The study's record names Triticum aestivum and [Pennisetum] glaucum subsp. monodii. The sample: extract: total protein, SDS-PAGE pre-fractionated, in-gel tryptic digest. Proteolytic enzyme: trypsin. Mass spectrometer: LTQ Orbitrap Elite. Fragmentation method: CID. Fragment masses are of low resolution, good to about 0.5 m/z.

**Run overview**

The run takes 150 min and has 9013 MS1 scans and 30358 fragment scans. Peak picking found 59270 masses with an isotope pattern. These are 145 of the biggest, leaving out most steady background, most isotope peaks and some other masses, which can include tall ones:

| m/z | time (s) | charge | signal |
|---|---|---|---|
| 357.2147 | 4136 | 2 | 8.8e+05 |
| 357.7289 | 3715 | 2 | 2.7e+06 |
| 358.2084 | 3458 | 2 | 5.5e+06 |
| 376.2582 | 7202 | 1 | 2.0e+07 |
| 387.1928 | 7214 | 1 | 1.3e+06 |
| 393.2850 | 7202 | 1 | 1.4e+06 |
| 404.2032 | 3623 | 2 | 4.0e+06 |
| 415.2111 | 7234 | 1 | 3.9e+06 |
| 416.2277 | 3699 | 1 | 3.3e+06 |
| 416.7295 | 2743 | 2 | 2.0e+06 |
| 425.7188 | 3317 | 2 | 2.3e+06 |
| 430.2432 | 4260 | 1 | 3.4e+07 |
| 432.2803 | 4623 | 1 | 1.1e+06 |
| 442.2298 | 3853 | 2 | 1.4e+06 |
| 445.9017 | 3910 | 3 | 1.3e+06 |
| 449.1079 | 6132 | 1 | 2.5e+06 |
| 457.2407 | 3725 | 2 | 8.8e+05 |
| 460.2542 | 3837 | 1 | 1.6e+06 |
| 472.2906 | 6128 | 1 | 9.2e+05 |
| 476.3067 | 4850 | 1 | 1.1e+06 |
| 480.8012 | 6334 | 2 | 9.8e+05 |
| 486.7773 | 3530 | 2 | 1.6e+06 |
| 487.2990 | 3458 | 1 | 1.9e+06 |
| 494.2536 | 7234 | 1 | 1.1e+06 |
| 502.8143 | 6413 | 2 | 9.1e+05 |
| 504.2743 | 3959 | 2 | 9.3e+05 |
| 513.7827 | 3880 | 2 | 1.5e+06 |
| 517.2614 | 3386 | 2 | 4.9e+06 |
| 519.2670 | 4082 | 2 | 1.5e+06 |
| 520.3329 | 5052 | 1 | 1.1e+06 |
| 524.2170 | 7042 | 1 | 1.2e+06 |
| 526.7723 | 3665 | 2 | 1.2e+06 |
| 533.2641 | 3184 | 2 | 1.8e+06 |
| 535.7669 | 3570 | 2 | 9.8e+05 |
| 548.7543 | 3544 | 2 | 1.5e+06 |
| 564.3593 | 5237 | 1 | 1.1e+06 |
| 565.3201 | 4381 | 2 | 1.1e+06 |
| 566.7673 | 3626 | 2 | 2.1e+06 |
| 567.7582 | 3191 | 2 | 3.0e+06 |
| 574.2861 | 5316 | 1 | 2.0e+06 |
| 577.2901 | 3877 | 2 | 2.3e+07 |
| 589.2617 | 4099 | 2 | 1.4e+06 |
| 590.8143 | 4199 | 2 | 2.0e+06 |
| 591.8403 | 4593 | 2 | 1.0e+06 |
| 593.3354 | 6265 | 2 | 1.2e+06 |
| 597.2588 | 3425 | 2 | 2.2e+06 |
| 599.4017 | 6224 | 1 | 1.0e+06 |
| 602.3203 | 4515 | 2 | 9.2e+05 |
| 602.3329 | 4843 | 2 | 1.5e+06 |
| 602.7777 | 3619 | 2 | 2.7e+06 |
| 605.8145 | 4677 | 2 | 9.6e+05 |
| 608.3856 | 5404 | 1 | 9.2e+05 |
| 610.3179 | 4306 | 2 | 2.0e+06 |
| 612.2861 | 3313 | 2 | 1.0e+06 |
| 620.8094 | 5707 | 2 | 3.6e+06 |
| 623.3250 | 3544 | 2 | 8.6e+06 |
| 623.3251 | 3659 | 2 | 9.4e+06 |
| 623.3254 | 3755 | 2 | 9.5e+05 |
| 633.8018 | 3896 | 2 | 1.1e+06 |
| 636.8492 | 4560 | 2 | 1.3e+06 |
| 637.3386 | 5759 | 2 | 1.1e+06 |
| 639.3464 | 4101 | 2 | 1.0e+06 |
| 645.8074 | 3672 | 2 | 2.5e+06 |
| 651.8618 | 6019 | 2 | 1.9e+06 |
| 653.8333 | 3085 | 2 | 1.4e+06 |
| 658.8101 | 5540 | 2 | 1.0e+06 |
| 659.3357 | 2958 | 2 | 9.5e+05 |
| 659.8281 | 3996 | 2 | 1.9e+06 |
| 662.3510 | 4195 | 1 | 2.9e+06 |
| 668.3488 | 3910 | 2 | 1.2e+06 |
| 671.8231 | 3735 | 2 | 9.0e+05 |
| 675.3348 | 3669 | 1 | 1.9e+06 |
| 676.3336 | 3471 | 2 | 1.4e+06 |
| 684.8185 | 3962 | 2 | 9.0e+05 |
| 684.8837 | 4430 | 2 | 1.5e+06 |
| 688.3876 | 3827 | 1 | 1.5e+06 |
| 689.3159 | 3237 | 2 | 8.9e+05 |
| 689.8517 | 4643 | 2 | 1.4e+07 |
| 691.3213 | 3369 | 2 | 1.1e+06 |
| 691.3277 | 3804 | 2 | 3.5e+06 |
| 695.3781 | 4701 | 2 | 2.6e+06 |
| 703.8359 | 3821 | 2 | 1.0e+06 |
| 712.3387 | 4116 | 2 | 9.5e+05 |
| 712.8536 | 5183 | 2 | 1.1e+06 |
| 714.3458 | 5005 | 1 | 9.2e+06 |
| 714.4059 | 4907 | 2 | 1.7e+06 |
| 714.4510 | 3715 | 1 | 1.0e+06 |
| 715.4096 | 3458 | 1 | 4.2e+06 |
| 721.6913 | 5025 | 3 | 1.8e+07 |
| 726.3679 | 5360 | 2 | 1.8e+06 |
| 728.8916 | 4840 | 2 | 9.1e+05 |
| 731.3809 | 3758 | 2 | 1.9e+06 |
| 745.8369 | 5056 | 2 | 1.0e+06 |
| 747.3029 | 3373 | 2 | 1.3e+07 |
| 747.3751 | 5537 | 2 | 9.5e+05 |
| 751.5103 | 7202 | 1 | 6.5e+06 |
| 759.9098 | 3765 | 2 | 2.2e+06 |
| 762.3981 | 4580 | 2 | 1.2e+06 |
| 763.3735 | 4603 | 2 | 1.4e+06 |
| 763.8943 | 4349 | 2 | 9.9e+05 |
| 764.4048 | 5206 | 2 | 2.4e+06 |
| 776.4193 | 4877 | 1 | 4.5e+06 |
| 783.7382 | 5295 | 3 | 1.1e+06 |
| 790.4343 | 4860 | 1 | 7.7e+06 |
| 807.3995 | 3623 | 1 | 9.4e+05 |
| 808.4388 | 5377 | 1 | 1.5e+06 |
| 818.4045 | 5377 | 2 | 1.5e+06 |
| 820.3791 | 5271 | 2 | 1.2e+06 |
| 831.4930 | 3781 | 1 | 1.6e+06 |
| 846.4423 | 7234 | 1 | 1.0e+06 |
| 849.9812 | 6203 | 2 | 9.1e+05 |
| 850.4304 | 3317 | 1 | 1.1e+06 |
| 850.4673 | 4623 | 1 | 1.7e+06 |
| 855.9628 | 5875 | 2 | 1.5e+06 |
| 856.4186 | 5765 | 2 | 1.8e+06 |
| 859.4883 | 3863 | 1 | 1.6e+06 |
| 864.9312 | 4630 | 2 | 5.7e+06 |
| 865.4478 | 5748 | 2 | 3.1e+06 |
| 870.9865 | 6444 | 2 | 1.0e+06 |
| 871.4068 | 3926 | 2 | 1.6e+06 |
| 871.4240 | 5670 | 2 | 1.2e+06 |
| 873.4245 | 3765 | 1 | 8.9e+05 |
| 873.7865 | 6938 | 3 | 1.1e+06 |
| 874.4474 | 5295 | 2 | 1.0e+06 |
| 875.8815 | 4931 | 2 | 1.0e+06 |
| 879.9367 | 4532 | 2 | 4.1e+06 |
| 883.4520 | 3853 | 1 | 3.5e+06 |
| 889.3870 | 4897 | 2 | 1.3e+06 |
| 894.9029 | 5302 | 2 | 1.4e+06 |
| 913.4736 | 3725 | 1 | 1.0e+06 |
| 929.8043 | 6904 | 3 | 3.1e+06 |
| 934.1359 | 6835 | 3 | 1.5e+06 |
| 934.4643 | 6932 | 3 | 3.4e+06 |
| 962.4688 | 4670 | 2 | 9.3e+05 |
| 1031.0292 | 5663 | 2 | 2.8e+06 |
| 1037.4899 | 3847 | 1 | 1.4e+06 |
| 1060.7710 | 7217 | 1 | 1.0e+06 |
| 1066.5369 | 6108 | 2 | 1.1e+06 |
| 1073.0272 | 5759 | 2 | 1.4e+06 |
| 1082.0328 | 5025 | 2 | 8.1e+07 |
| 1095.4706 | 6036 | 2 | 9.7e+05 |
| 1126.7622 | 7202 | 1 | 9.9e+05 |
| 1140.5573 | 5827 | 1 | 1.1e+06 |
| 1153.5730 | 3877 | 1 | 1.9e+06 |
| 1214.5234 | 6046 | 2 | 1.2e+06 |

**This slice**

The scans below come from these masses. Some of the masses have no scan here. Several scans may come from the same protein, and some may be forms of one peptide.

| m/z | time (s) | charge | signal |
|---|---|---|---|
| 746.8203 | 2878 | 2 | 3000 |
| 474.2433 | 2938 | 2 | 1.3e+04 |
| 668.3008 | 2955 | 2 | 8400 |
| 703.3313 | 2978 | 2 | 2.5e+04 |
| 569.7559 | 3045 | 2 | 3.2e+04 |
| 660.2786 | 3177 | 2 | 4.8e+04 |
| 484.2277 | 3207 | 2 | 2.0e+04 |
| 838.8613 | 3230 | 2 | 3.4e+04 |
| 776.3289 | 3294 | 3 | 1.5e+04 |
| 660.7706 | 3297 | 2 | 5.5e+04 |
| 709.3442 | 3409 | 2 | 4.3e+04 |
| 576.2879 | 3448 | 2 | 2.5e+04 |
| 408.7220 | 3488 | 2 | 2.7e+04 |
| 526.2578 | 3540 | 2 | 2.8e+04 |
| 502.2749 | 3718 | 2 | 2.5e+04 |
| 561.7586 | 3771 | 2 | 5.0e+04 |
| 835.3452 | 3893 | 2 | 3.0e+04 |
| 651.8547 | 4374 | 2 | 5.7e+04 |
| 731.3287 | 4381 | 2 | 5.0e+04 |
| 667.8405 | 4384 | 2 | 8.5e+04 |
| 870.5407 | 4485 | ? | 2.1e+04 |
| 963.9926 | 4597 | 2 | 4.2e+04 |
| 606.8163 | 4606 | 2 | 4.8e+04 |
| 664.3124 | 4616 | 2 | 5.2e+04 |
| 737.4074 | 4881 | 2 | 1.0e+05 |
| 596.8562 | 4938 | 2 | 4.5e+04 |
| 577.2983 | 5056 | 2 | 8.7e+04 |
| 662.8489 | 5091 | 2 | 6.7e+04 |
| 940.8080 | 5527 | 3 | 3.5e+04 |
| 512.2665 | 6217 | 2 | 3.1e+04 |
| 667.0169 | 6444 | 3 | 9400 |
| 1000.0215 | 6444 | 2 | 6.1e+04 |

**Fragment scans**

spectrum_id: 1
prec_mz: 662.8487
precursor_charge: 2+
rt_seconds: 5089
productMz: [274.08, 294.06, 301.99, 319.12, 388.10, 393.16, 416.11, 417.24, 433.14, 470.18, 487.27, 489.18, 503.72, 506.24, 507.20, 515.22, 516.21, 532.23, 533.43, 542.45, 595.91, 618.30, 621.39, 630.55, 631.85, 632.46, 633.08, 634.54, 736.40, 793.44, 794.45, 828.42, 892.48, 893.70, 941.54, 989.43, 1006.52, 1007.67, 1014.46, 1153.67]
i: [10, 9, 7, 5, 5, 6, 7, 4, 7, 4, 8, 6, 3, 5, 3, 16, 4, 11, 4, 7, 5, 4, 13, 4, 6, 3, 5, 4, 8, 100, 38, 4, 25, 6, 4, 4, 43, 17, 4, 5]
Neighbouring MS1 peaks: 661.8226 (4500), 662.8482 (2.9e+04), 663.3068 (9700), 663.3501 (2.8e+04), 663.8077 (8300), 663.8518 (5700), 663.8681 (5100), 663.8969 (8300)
Matches: {"K(carb)FNVGDDIVFK": "75%", "(carb)-KFNVGDDIVFK": "15%"}
Same sequence; the site is what is uncertain.
Assignments under the best match: y2 (294.06), y3 (393.16), y4 (506.24), y5 (621.39), y6 (736.40), y7 (793.44), y8 (892.48), y9 (1006.52), y9++ (503.72), y10 (1153.67), b2 (319.12), b3 (433.14), b4 (532.23), y4-NH3 (489.18), y9-NH3 (989.43), b3-NH3 (416.11), b4-NH3 (515.22), b9-NH3 (1014.46), b4-NH3 isotope (516.21), b4 isotope (533.43), y7 isotope (794.45), y9 isotope (1007.67)

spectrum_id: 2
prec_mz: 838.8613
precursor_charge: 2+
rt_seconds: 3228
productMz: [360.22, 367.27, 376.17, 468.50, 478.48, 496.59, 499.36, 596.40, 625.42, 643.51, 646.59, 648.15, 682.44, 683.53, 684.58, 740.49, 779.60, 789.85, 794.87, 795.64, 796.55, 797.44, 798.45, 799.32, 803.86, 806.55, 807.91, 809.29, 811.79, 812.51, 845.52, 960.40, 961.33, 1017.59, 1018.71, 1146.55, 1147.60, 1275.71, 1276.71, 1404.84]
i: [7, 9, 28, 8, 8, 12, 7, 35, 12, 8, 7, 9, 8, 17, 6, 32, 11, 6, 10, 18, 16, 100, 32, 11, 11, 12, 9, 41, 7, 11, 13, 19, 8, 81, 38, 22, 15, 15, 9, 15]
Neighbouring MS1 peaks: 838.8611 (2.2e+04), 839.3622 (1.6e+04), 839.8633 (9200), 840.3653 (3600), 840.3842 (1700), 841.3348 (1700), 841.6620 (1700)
Matches: {"K(carb)TEEEGYGGSGYGSGR": "45%", "(carb)-KTEEEGYGGSGYGSGR": "40%"}
Same sequence; the site is what is uncertain.
Assignments under the best match: y4 (376.17), y6 (596.40), y7 (683.53), y8 (740.49), y9 (797.44), y10 (960.40), y11 (1017.59), y12 (1146.55), y13 (1275.71), y14 (1404.84), y9-H2O (779.60), b5-NH3 (643.51), y7 isotope (684.58), y9 isotope (798.45), y10 isotope (961.33), y11 isotope (1018.71), y12 isotope (1147.60), y13 isotope (1276.71)

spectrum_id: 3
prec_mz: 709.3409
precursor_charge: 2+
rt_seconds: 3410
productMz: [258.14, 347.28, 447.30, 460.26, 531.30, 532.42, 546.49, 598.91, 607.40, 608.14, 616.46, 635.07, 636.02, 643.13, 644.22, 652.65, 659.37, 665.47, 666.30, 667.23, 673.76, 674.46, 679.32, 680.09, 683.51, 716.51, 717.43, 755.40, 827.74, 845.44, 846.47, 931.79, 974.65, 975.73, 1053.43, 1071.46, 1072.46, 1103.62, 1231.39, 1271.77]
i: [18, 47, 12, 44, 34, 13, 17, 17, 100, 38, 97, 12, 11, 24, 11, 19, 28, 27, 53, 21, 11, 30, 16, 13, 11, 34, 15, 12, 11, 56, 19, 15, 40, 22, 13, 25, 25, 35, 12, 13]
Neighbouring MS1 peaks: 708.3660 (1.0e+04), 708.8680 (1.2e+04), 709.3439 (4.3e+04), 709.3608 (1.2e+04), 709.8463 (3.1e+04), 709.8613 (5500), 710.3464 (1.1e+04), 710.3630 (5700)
Matches: {"SVQEEEGQALAEK": "99%"}
Assignments: y3 (347.28), y4 (460.26), y5 (531.30), y6 (659.37), y7 (716.51), y8 (845.44), y9 (974.65), y10 (1103.62), y11++ (616.46), y12++ (666.30), b10 (1071.46), y2-H2O (258.14), y11-H2O++ (607.40), b10-H2O (1053.43), y5 isotope (532.42), y7 isotope (717.43), y8 isotope (846.47), y9 isotope (975.73)

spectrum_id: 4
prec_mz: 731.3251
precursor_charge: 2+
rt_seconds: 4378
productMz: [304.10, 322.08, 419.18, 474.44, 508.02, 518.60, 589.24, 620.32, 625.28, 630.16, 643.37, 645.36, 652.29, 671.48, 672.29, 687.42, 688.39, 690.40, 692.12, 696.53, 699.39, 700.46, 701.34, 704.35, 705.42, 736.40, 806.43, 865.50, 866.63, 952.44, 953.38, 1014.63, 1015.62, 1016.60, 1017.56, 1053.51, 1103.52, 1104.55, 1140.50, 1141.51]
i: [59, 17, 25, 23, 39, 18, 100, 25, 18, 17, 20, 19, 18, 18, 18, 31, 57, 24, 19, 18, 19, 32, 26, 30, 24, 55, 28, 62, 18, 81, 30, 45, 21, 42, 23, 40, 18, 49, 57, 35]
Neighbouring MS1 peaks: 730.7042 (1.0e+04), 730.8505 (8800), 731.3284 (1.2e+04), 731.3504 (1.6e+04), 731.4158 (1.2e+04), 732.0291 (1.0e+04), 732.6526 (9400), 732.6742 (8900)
Matches: {"TGYSTSEFGLDER": "99%"}
Assignments: y3 (419.18), y5 (589.24), y6 (736.40), y7 (865.50), y8 (952.44), y9 (1053.51), y10 (1140.50), y11++ (652.29), b3 (322.08), y11-H2O++ (643.37), y2 or b3-H2O (304.10), y7 isotope (866.63), y8 isotope (953.38), y10 isotope (1141.51)

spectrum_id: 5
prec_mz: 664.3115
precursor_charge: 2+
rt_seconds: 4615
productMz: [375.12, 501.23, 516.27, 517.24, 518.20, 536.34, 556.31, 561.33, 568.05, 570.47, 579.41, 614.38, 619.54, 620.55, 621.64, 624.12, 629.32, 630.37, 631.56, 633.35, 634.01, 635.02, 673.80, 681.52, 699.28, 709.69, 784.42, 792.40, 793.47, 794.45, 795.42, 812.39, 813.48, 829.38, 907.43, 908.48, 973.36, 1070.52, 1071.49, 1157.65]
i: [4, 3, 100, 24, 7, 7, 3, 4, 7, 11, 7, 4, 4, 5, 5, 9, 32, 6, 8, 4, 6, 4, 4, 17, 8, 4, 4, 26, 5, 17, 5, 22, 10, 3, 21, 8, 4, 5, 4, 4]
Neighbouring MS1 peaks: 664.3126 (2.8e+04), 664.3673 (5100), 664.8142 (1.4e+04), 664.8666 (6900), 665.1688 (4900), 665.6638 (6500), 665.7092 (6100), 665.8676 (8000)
Matches: {"GLSYDYLPEDR": "99%"}
Assignments: y4 (516.27), y5 (629.32), y6 (792.40), y7 (907.43), y8 (1070.52), y9 (1157.65), y9++ (579.41), b5 (536.34), b6 (699.28), b7 (812.39), y9-H2O++ (570.47), b7-H2O (794.45), a7 (784.42), y4 isotope (517.24), y5 isotope (630.37), y6 isotope (793.47), b7-H2O isotope (795.42), b7 isotope (813.48), y7 isotope (908.48), y8 isotope (1071.49)

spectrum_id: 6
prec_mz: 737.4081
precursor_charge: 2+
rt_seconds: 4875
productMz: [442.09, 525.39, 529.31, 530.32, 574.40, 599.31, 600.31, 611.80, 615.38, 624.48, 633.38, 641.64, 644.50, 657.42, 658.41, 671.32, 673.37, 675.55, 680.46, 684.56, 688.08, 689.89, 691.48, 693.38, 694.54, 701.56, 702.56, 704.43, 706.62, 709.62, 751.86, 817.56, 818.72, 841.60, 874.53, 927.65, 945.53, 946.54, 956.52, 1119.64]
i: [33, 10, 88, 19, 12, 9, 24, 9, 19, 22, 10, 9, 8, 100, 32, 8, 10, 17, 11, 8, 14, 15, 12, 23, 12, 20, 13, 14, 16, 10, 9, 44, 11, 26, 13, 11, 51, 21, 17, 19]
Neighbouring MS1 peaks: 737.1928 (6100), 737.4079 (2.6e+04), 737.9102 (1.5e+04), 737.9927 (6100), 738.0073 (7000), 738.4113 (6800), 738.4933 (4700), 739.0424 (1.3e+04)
Matches: {"LIQYDLAGAPLGSR": "99%"}
Assignments: y5 (529.31), y6 (600.31), y7 (657.42), y9 (841.60), y10 (956.52), y11 (1119.64), y12++ (624.48), b5 (633.38), b7 (817.56), b8 (874.53), b9 (945.53), b5-H2O (615.38), y5 isotope (530.32), y7 isotope (658.41), b7 isotope (818.72), b9 isotope (946.54)

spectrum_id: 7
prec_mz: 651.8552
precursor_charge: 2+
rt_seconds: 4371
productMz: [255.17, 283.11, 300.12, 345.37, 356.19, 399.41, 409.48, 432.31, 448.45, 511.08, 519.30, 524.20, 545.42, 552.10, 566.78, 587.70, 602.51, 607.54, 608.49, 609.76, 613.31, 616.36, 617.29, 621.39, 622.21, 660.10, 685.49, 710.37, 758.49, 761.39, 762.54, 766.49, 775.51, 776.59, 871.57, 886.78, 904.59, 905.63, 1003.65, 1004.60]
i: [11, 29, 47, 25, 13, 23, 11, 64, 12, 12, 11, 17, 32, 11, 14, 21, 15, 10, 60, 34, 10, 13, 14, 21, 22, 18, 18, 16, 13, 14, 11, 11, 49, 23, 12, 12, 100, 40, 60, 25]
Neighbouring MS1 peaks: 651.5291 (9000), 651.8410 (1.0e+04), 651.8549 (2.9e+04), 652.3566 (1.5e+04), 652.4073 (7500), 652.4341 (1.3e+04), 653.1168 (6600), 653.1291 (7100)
Matches: {"AGK(carb)VEETLSGLR": "90%"}
Assignments: y3 (345.37), y4 (432.31), y5 (545.42), y7 (775.51), y8 (904.59), y9 (1003.65), y11++ (616.36), b3 (300.12), b4 (399.41), b7 (758.49), b8 (871.57), y7 isotope (776.59), y8 isotope (905.63), y9 isotope (1004.60)

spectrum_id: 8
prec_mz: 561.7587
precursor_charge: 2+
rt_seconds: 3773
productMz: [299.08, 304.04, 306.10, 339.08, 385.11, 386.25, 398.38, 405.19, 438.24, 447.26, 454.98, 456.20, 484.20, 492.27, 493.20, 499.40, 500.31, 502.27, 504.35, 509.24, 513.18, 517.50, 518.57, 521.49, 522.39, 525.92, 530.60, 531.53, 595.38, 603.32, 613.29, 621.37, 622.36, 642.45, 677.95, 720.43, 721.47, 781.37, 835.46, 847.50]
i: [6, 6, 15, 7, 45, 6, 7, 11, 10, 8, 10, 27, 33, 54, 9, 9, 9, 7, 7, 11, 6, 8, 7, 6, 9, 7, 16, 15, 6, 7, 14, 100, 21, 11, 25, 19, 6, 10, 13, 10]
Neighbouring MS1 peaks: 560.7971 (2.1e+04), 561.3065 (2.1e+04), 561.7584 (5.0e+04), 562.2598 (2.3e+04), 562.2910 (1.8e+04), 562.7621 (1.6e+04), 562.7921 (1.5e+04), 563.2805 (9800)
Matches: {"ESADVESVMR": "99%"}
Assignments: y2 (306.10), y3 (405.19), y4 (492.27), y5 (621.37), y6 (720.43), y7 (835.46), b5 (502.27), b4-H2O (385.11), b5-H2O (484.20), b6-H2O (613.29), b4-H2O isotope (386.25), y4 isotope (493.20), y5 isotope (622.36), y6 isotope (721.47)

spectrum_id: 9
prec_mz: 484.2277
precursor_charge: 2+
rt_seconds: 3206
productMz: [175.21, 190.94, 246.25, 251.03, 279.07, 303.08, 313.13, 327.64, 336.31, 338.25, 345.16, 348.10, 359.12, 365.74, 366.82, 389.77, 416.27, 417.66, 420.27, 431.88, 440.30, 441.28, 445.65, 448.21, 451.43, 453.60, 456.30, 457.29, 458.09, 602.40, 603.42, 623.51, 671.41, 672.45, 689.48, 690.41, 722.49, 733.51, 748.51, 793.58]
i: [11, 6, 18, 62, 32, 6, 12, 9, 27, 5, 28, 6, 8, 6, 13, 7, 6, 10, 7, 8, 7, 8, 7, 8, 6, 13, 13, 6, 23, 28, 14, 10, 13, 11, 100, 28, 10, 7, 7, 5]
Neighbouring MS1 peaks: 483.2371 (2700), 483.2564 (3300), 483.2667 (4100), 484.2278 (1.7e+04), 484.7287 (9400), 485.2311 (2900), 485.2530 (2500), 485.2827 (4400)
Matches: {"DYSQEVAR": "75%", "anything else": "25%"}
Assignments: y1 (175.21), y2 (246.25), y3 (345.16), y5 (602.40), y6 (689.48), b2 (279.07), b5 (623.51), b6 (722.49), b7 (793.58), y4-H2O (456.30), y6-H2O (671.41), b3-H2O (348.10), a2 (251.03), a3 (338.25), y5 isotope (603.42), y6 isotope (690.41)

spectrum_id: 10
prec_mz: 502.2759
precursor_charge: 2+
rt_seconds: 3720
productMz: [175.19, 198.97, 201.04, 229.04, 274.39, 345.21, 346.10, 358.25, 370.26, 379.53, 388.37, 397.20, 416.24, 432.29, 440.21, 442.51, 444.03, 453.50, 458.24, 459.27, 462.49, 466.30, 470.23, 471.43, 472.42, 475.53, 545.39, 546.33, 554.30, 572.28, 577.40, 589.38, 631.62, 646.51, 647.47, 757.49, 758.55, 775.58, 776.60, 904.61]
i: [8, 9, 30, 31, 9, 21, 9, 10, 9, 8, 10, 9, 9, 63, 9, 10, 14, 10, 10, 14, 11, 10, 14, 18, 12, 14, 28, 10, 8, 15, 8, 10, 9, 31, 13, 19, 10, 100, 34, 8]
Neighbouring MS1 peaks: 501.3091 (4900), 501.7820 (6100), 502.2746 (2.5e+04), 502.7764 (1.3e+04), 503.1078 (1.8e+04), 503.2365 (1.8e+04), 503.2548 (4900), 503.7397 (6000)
Against scan 7, this peptide measures about 299.16 Da lighter. Recurring here: that scan's y3, y4, y5, y7 and y8. Moved by the same mass: scan 7's b7 to 459.27 (b4 here), b8 to 572.28 (b5 here).
Matches: {"VEETLSGLR": "99%"}
Assignments: y1 (175.19), y3 (345.21), y4 (432.29), y5 (545.39), y6 (646.51), y7 (775.58), y7++ (388.37), y8 (904.61), b2 (229.04), b3 (358.25), b4 (459.27), b5 (572.28), y7-H2O (757.49), y7-H2O++ (379.53), b5-H2O (554.30), a2 (201.04), y5 isotope (546.33), y6 isotope (647.47), y7-H2O isotope (758.55), y7 isotope (776.60)

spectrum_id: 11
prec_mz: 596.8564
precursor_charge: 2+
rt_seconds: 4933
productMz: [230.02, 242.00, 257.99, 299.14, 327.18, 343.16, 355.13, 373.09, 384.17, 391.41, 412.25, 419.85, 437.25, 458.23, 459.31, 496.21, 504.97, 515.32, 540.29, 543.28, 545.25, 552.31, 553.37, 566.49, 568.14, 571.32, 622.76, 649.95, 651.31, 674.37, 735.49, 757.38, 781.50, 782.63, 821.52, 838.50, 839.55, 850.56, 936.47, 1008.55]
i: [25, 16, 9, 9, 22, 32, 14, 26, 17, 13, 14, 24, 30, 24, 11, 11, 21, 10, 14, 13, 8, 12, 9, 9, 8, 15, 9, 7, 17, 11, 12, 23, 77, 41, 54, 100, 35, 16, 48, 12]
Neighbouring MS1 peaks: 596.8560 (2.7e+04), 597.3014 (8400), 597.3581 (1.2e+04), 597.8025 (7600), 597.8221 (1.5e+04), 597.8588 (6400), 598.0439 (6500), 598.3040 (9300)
Matches: {"LAGLGPIIDPAR": "50%", "LAGLGPLIDPAR": "50%"}
The I/L forms fit the peaks equally well.
Assignments under the best match: y3 (343.16), y4 (458.23), y5 (571.32), y7 (781.50), y7++ (391.41), y8 (838.50), y8++ (419.85), y10 (1008.55), y10++ (504.97), y11++ (540.29), b3 (242.00), b4 (355.13), b5 (412.25), b8 (735.49), b9 (850.56), a4 (327.18), a5 (384.17), y7 isotope (782.63), y8 isotope (839.55)

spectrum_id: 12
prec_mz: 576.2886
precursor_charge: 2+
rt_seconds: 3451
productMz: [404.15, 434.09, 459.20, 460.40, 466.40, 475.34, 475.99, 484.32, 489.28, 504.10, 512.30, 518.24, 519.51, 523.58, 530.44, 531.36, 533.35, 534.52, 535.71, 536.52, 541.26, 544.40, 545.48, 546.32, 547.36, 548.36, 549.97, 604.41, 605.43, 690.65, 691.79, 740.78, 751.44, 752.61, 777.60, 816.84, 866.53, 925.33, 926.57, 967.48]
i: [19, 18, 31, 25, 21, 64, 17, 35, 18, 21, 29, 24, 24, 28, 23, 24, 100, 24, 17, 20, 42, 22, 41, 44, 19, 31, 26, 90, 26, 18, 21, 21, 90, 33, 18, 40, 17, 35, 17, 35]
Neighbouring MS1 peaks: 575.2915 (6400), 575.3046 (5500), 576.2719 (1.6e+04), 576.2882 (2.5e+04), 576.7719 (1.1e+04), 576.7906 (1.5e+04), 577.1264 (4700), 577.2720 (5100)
Matches: {"LASEFAEQTR": "99%"}
Assignments: y3 (404.15), y4 (533.35), y5 (604.41), y6 (751.44), y8 (967.48), y8++ (484.32), b5 (548.36), y4 isotope (534.52), y5 isotope (605.43), y6 isotope (752.61)

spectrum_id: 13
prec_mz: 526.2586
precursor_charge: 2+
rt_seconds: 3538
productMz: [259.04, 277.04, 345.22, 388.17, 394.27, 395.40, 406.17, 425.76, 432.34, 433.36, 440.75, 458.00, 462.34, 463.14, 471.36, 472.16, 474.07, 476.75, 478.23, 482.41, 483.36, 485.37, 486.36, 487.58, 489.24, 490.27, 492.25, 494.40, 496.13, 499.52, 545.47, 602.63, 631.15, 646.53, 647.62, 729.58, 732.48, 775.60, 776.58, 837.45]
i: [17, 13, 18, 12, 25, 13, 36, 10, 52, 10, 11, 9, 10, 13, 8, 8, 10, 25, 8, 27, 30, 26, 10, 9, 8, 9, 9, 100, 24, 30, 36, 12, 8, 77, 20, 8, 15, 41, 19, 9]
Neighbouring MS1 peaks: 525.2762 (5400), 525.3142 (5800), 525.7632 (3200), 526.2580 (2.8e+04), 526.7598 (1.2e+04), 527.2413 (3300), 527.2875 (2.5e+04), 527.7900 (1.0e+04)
Matches: {"M(ox)EETLSGLR": "99%"}
Assignments: y3 (345.22), y4 (432.34), y5 (545.47), y6 (646.53), y7 (775.60), b2 (277.04), b3 (406.17), b2-H2O (259.04), b3-H2O (388.17), b4-H2O (489.24), y4 isotope (433.36), y6 isotope (647.62), y7 isotope (776.58)

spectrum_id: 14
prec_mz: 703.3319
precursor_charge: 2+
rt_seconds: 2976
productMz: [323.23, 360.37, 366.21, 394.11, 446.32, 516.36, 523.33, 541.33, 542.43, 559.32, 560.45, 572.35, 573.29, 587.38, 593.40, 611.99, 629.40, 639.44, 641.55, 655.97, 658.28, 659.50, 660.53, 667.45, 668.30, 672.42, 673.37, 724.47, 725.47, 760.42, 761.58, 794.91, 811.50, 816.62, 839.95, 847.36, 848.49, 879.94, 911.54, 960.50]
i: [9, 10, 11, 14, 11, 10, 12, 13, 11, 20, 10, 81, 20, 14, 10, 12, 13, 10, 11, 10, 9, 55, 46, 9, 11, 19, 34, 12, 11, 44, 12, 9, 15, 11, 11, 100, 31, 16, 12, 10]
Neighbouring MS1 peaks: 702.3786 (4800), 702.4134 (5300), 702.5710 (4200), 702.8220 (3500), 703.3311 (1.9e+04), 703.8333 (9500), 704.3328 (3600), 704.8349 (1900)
Matches: {"TTENLSSTPDGQR": "98%"}
Assignments: y3 (360.37), y5 (572.35), y6 (673.37), y7 (760.42), y8 (847.36), y9 (960.50), b4 (446.32), b5 (559.32), b5-H2O (541.33), b6-NH3 (629.40), b5 isotope (560.45), y5 isotope (573.29), y7 isotope (761.58), y8 isotope (848.49)

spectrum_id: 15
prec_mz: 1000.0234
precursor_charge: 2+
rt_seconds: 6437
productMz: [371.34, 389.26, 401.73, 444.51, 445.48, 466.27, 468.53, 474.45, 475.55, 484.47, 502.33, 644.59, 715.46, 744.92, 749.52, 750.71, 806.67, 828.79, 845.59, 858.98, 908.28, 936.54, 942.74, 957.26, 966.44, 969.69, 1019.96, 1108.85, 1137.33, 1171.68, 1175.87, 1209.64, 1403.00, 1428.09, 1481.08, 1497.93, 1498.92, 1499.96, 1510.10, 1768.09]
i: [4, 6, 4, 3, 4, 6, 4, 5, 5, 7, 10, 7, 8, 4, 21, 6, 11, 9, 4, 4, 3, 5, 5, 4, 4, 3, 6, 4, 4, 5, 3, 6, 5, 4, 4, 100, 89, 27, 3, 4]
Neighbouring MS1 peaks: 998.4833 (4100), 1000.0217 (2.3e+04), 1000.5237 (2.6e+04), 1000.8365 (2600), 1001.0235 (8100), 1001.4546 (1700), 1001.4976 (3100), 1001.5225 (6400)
Matches: {"TTDAIPNDDDILASILVGR": "90%"}
Assignments: y4 (444.51), y6 (644.59), y7 (715.46), y8 (828.79), y14 (1497.93), y14++ (749.52), b4 (389.26), b5 (502.33), b17 (1768.09), b4-H2O (371.34), b5-H2O (484.47), a5 (474.45), y14 isotope (1498.92)

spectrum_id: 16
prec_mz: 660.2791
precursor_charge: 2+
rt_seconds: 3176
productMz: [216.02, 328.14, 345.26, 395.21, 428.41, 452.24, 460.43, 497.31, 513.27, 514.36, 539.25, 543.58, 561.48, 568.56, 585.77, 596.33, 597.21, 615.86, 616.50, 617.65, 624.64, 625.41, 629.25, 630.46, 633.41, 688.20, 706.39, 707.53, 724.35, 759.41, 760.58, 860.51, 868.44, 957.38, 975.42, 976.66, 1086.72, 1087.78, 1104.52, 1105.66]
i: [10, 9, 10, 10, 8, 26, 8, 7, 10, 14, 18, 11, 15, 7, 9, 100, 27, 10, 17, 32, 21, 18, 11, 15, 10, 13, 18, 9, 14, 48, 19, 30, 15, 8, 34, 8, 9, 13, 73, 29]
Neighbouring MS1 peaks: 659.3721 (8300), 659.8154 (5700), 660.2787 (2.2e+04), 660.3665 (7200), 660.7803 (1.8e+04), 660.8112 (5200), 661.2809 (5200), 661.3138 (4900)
Matches: {"SQEDTYGSGYGR": "99%"}
Assignments: y3 (395.21), y4 (452.24), y5 (539.25), y6 (596.33), y7 (759.41), y8 (860.51), y9 (975.42), y10 (1104.52), b2 (216.02), b3 (345.26), b6 (724.35), b8 (868.44), y9-H2O (957.38), b3-NH3 (328.14), b6-H2O (706.39), y6 isotope (597.21), b6-H2O isotope (707.53), y7 isotope (760.58), y10 isotope (1105.66)

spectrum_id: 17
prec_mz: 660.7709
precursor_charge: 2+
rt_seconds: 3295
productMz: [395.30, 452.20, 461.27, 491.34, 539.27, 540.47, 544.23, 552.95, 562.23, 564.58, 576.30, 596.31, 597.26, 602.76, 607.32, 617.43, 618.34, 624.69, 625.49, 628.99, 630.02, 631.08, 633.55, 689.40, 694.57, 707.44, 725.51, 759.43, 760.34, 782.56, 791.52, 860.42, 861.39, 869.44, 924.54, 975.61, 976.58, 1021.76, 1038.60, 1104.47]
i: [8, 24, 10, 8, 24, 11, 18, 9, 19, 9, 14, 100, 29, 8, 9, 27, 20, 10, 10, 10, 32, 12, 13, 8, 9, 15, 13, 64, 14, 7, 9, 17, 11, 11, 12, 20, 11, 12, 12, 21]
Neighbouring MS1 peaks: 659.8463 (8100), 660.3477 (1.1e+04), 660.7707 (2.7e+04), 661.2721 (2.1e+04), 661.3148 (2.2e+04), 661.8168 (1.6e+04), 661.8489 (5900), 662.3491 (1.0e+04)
Matches: {"SEEDTYGSGYGR": "99%"}
Assignments: y3 (395.30), y4 (452.20), y5 (539.27), y6 (596.31), y7 (759.43), y8 (860.42), y10 (1104.47), y10++ (552.95), y11++ (617.43), b4 (461.27), b5 (562.23), b8 (869.44), b5-H2O (544.23), y6 isotope (597.26), y7 isotope (760.34), y8 isotope (861.39)

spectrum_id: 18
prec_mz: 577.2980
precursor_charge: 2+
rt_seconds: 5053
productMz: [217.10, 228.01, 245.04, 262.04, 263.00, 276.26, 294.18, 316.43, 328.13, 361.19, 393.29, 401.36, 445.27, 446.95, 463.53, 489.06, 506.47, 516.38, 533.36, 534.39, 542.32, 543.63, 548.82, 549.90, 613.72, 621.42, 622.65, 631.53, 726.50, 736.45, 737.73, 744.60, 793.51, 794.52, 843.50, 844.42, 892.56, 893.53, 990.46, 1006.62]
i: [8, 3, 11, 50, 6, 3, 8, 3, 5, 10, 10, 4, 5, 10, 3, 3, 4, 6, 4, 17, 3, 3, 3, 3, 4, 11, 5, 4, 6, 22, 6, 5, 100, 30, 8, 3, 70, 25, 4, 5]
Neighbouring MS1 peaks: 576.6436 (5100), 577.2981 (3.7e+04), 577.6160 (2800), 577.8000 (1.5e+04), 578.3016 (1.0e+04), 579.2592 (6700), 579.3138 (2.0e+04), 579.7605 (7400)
Matches: {"FNVGDDIVFK": "99%"}
Assignments: y2 (294.18), y3 (393.29), y4 (506.47), y5 (621.42), y6 (736.45), y7 (793.51), y8 (892.56), y8++ (446.95), y9 (1006.62), b2 (262.04), b3 (361.19), b5 (533.36), y2-H2O (276.26), b2-NH3 (245.04), b4-NH3 (401.36), b5-NH3 (516.38), b8-NH3 (843.50), b9-NH3 (990.46), y7 isotope (794.52), b8-NH3 isotope (844.42), y8 isotope (893.53)

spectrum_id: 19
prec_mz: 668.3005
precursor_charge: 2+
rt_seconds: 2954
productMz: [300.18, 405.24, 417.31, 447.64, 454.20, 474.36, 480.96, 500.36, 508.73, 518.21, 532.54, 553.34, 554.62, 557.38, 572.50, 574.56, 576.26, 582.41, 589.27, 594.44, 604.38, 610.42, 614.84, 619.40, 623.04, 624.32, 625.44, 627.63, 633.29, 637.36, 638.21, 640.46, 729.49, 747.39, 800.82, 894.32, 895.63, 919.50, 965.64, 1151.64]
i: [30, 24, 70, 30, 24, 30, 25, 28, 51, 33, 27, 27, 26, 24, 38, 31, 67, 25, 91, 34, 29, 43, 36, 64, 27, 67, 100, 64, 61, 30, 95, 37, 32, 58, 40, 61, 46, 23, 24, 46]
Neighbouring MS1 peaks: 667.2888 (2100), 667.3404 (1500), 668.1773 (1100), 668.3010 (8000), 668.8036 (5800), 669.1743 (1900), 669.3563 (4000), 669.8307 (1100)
Matches: {"AIDAAM(ox)SAGDGAGGR": "99%"}
Assignments: y5 (417.31), y9 (747.39), y10 (894.32), y10++ (447.64), y11 (965.64), y13 (1151.64), y13++ (576.26), b3 (300.18), b10 (919.50), y7 or b6 (589.27)

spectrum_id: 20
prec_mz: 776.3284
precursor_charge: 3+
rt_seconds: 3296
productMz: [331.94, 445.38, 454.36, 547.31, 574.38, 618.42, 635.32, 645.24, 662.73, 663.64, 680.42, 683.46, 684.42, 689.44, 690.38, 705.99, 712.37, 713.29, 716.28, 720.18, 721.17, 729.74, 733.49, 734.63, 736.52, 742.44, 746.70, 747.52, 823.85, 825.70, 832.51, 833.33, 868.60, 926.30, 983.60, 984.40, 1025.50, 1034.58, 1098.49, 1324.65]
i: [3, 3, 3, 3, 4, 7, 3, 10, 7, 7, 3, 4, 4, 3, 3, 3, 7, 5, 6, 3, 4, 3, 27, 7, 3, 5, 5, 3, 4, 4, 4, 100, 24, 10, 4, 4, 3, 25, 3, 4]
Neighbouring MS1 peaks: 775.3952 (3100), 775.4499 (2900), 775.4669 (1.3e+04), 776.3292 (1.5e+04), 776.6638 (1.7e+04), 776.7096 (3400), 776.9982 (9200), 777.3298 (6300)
Matches: {"METDDAPQDPASSAGDHTQEPK": "90%"}
Assignments: y13 (1324.65), y13++ (662.73), y16++ (833.33), y17++ (868.60), y18++ (926.30), y19++ (983.60), y21++ (1098.49), b6-H2O (645.24)

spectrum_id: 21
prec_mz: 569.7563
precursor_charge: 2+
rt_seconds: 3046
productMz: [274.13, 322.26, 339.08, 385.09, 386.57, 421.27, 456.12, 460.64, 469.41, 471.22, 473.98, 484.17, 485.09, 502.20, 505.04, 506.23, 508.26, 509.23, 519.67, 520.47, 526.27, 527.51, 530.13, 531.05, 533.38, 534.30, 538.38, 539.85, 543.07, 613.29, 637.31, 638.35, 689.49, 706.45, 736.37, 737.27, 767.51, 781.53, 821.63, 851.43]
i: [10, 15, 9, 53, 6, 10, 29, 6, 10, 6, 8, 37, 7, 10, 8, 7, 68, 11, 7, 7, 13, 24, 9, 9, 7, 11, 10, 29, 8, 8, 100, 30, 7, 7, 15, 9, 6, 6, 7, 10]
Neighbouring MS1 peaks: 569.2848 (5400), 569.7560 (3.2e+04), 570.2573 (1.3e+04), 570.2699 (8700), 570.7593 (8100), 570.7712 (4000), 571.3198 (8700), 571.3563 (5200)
Against scan 8, this peptide measures about 16.00 Da heavier. The peaks in common include scan 8's b5. Moved by the same mass: that scan's y2 to 322.26, y3 to 421.27, y4 to 508.26, y5 to 637.31, y6 to 736.37.
Matches: {"ESADVESVM(ox)R": "99%"}
Assignments: y2 (322.26), y3 (421.27), y4 (508.26), y5 (637.31), y6 (736.37), y7 (851.43), b5 (502.20), b4-H2O (385.09), b5-H2O (484.17), b6-H2O (613.29), b5-H2O isotope (485.09), y4 isotope (509.23), y5 isotope (638.35), y6 isotope (737.27)

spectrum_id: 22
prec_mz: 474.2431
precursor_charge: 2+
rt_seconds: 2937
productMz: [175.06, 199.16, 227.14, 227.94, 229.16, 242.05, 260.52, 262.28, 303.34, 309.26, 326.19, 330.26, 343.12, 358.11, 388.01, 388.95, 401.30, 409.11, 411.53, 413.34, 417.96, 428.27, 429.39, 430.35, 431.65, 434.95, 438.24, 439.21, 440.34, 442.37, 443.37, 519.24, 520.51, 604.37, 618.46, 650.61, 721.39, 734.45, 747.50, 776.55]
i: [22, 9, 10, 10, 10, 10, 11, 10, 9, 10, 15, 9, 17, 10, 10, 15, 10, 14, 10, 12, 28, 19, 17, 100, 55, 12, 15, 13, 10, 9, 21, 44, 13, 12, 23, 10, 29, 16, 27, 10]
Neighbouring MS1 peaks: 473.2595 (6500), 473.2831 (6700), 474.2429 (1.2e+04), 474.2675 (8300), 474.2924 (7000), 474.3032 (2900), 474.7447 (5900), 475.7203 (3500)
Matches: {"LSEVTDAGR": "90%"}
Assignments: y1 (175.06), y3 (303.34), y5 (519.24), y6 (618.46), y7 (747.50), b3 (330.26), y4-NH3 or a4 (401.30)

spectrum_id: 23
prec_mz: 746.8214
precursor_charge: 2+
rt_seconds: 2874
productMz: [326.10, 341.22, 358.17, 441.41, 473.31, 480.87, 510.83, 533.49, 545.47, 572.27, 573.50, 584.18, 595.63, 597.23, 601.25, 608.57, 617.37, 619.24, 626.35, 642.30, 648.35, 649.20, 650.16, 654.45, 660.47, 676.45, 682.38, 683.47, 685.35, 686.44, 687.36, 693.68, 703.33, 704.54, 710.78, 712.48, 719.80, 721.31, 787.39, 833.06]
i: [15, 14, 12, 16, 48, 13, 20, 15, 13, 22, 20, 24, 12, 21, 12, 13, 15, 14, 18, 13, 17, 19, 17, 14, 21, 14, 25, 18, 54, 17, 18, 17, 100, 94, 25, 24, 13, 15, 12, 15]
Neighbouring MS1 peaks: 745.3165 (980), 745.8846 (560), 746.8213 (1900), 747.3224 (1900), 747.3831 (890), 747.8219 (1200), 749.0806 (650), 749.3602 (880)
Matches: {"QVDM(ox)SETNPADNR": "60%", "anything else": "40%"}
Assignments: y5 (572.27), y7 (787.39), b3-NH3 (326.10), b4-NH3 (473.31)

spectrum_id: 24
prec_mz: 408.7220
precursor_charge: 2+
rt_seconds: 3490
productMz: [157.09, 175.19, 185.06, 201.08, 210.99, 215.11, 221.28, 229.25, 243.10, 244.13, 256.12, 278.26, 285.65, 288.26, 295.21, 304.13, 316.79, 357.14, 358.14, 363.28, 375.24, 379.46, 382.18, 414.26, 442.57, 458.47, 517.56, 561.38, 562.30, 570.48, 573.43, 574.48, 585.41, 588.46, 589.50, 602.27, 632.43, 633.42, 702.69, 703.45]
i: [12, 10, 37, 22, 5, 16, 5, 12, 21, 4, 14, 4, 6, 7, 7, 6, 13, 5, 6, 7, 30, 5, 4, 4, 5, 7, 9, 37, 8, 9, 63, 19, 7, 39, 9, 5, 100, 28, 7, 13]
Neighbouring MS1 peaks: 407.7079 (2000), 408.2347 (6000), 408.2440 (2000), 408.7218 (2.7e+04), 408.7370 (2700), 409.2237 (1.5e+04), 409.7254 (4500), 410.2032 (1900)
Matches: {"LAAWAER": "99%"}
Assignments: y1 (175.19), y2 (304.13), y3 (375.24), y4 (561.38), y5 (632.43), y5++ (316.79), y6 (703.45), b2 (185.06), b3 (256.12), y3-NH3 (358.14), y1-H2O or a2 (157.09), y4 isotope (562.30), y5 isotope (633.42)

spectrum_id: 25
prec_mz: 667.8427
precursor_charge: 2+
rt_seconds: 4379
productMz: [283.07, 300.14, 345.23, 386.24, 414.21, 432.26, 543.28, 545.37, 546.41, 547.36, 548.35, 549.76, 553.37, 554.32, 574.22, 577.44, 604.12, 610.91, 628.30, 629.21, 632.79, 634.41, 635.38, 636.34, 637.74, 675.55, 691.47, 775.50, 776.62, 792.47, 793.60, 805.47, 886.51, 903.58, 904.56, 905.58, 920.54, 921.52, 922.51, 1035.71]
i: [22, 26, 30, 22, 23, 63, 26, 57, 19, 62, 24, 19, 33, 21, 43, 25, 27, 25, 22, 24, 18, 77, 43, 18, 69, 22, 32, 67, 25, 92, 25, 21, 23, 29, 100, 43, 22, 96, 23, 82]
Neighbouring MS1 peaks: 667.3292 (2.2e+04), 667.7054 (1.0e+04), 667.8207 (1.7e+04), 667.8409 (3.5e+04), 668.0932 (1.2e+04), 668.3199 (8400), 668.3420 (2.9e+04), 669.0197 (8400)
Against scan 13, this peptide measures about 283.17 Da heavier. Recurring here: scan 13's y3, y4, y5 and y7.
Matches: {"AGK(carb)MEETLSGLR": "65%", "(carb)-AGKMEETLSGLR": "20%"}
Same sequence; the site is what is uncertain.
Assignments under the best match: y3 (345.23), y4 (432.26), y5 (545.37), y7 (775.50), y8 (904.56), y9 (1035.71), y10++ (604.12), b3 (300.14), b8 (903.58), b3-NH3 (283.07), b4-NH3 (414.21), b5-NH3 (543.28), y8-H2O or b8-NH3 (886.51), y5 isotope (546.41), y7 isotope (776.62), y8 isotope (905.58)

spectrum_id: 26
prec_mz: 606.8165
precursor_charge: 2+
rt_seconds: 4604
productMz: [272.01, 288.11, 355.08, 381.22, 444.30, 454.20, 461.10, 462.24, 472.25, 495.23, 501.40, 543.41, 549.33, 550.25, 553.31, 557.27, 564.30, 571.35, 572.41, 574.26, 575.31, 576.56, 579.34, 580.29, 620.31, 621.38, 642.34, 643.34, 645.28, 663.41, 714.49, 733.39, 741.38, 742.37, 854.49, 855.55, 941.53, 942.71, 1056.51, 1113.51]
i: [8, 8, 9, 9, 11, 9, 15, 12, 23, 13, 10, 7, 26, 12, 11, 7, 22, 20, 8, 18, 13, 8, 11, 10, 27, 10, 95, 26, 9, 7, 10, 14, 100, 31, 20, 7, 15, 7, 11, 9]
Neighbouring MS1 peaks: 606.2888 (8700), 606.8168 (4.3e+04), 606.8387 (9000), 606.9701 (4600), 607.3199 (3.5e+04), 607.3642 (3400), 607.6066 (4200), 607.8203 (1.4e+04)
Matches: {"VGDSLVFNYAK": "99%"}
Assignments: y3 (381.22), y4 (495.23), y5 (642.34), y6 (741.38), y7 (854.49), y8 (941.53), y9 (1056.51), y10 (1113.51), y10++ (557.27), b3 (272.01), b5 (472.25), b6 (571.35), b5-H2O (454.20), b6-H2O (553.31), a5 (444.30), a6 (543.41), b6 isotope (572.41), y5 isotope (643.34), y6 isotope (742.37), y7 isotope (855.55), y8 isotope (942.71)

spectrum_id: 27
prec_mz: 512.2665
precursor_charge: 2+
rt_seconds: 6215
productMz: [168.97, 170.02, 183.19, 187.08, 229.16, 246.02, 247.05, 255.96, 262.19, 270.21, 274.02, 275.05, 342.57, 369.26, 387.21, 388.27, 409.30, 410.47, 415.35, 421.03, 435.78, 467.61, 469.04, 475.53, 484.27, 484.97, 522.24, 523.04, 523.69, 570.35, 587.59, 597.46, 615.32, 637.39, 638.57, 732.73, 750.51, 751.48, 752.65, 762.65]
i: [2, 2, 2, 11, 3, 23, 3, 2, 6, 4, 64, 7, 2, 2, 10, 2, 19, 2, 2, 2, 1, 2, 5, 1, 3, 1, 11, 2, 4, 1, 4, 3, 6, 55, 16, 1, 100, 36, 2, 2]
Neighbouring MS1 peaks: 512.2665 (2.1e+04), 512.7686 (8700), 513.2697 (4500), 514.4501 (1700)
Matches: {"SWLDLFSR": "99%"}
Assignments: y2 (262.19), y3 (409.30), y4 (522.24), y5 (637.39), y6 (750.51), y7++ (469.04), b2 (274.02), b3 (387.21), b5 (615.32), b4-H2O (484.27), b5-H2O (597.46), a2 (246.02), b3 isotope (388.27), y3 isotope (410.47), y5 isotope (638.57), y6 isotope (751.48)

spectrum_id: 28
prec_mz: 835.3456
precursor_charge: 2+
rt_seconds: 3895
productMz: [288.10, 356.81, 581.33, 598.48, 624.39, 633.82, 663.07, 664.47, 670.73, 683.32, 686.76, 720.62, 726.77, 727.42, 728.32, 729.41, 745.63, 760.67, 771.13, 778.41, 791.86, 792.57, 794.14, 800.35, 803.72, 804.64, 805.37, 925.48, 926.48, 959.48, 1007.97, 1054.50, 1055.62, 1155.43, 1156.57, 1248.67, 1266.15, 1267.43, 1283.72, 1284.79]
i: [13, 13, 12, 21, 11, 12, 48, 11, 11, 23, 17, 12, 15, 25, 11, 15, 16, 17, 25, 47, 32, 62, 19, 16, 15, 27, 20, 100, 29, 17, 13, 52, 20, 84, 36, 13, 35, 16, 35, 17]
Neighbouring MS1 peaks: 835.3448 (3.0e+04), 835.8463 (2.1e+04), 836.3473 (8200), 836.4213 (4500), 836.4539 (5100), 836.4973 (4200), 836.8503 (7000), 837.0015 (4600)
Matches: {"GTEVQTEFDDEDER": "99%"}
Assignments: y5 (663.07), y6 (778.41), y7 (925.48), y8 (1054.50), y9 (1155.43), y10 (1283.72), b3 (288.10), b7 (745.63), b6-H2O (598.48), b7-H2O (727.42), b7-H2O isotope (728.32), y7 isotope (926.48), y8 isotope (1055.62), y9 isotope (1156.57), y10 isotope (1284.79)

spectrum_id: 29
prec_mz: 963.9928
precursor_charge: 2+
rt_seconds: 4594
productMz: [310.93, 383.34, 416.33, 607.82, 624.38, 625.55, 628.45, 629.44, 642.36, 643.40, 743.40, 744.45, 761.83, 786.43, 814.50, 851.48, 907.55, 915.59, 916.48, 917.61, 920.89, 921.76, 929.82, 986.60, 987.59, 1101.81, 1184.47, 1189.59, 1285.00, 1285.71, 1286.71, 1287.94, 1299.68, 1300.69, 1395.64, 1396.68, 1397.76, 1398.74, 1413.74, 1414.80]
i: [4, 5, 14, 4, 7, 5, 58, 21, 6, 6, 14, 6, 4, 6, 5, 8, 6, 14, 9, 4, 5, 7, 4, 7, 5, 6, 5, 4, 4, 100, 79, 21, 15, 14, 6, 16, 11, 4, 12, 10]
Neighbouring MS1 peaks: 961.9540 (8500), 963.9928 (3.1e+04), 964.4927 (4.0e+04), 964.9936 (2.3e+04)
Matches: {"ILSSIQPSDATADPDAGLR": "99%"}
Assignments: y4 (416.33), y6 (628.45), y7 (743.40), y8 (814.50), y9 (915.59), y10 (986.60), y13 (1285.71), y14 (1413.74), y18++ (907.55), b6 (642.36), b13 (1299.68), y14-H2O (1395.64), b4-H2O (383.34), b6-H2O (624.38), b14 or y14-NH3 (1396.68), y6 isotope (629.44), y7 isotope (744.45), y9 isotope (916.48), y10 isotope (987.59), y13 isotope (1286.71), b13 isotope (1300.69), y14 isotope (1414.80)

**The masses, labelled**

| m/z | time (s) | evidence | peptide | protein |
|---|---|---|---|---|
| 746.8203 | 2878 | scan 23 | QVDM(ox)SETNPADNR (uncertain) | Rad21/Rec8-like protein N-terminal domain-containing protein (A0A9R1G2K8), if the peptide is right |
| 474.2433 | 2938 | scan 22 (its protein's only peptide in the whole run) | LSEVTDAGR | 2-oxoglutarate-dependent dioxygenase DAO (A0A9R1KI62) (rests on one peptide) |
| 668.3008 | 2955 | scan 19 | AIDAAM(ox)SAGDGAGGR | Sucrose-phosphate synthase (A0A3B6HV99) |
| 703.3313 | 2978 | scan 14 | TTENLSSTPDGQR | a variant or close relative of Rad21/Rec8-like protein N-terminal domain-containing protein (A0A9R1G2K8) |
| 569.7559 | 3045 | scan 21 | ESADVESVM(ox)R | a variant or close relative of Nicalin (A0A3B6TSS4) |
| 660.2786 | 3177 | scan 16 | SQEDTYGSGYGR | Uncharacterized protein (A0A3B6TC30) |
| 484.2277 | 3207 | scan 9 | DYSQEVAR (uncertain) | Sucrose-phosphate synthase (A0A3B6HV99), if the peptide is right |
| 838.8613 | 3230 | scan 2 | K(carb)TEEEGYGGSGYGSGR (site uncertain) | Uncharacterized protein (A0A3B6TC30) |
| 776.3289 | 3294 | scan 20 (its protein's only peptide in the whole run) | METDDAPQDPASSAGDHTQEPK | Uncharacterized protein (A0A3B5XWM9) (rests on one peptide) |
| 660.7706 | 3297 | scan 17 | SEEDTYGSGYGR | Uncharacterized protein (A0A3B6TC30) (or a close relative) |
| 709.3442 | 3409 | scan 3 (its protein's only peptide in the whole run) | SVQEEEGQALAEK | Ras-related protein Rab11C (A0A9R1I1F5) (rests on one peptide) |
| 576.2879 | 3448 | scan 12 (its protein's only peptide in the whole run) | LASEFAEQTR | Glycosyltransferase (A0A9R1M001) (rests on one peptide) |
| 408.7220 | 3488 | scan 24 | LAAWAER | gstu3 |
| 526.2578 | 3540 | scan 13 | M(ox)EETLSGLR | gstu3 |
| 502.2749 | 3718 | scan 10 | VEETLSGLR | a variant or close relative of gstu3 |
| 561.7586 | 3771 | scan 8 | ESADVESVMR | a variant or close relative of Nicalin (A0A3B6TSS4) |
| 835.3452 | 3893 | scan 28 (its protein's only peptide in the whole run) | GTEVQTEFDDEDER | RNA helicase (A0A3B6DAY4) (rests on one peptide) |
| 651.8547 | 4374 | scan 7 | AGK(carb)VEETLSGLR | a variant or close relative of gstu3 |
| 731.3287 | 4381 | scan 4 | TGYSTSEFGLDER | Rad21/Rec8-like protein N-terminal domain-containing protein (A0A9R1G2K8) |
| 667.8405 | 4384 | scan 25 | AGK(carb)MEETLSGLR (site uncertain) | gstu3 |
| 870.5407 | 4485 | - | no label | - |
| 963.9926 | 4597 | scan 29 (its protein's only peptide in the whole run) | ILSSIQPSDATADPDAGLR | Uncharacterized protein (W5A761) (rests on one peptide) |
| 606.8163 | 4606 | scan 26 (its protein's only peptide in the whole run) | VGDSLVFNYAK | Phytocyanin domain-containing protein (A0A3B6QKJ3) (rests on one peptide) |
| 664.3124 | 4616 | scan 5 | GLSYDYLPEDR | gstu3 |
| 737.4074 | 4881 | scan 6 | LIQYDLAGAPLGSR | Nicalin (A0A3B6TSS4) |
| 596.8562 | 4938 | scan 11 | LAGLGPIIDPAR (I or L uncertain) | gstu3 |
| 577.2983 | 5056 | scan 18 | FNVGDDIVFK | BCP |
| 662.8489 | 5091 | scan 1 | K(carb)FNVGDDIVFK (site uncertain) | BCP |
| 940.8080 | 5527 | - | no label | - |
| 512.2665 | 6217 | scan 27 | SWLDLFSR | Nicalin (A0A3B6TSS4) |
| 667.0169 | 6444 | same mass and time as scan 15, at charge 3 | TTDAIPNDDDILASILVGR | Rad21/Rec8-like protein N-terminal domain-containing protein (A0A9R1G2K8) |
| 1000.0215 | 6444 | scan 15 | TTDAIPNDDDILASILVGR | Rad21/Rec8-like protein N-terminal domain-containing protein (A0A9R1G2K8) |

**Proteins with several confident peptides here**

- Scans 1 and 18: 2 peptides of Blue copper protein (BCP, A0A9R1G5H6, Triticum aestivum). These scans cover residues 48-58 of its 176 residues.
- Scans 2, 16 and 17: 3 peptides of Uncharacterized protein (A0A3B6TC30, Triticum aestivum). These scans cover residues 169-180 and 277-292 of its 378 residues. 1 of the peptides could also come from a close relative.
- Scans 4, 14 and 15: 3 peptides of Rad21/Rec8-like protein N-terminal domain-containing protein (CFC21_049095, A0A9R1G2K8, Triticum aestivum) or of its close relatives. Scan 23 may belong here too.
- Scans 5, 7, 10, 11, 13, 24 and 25: 7 peptides of Glutathione S-transferase (gstu3, A0A3B6T7X1, Triticum aestivum) or of its close relatives.
- Scans 6, 8, 21 and 27: 3 peptides of Nicalin (LOC123165022, A0A3B6TSS4, Triticum aestivum) or of its close relatives.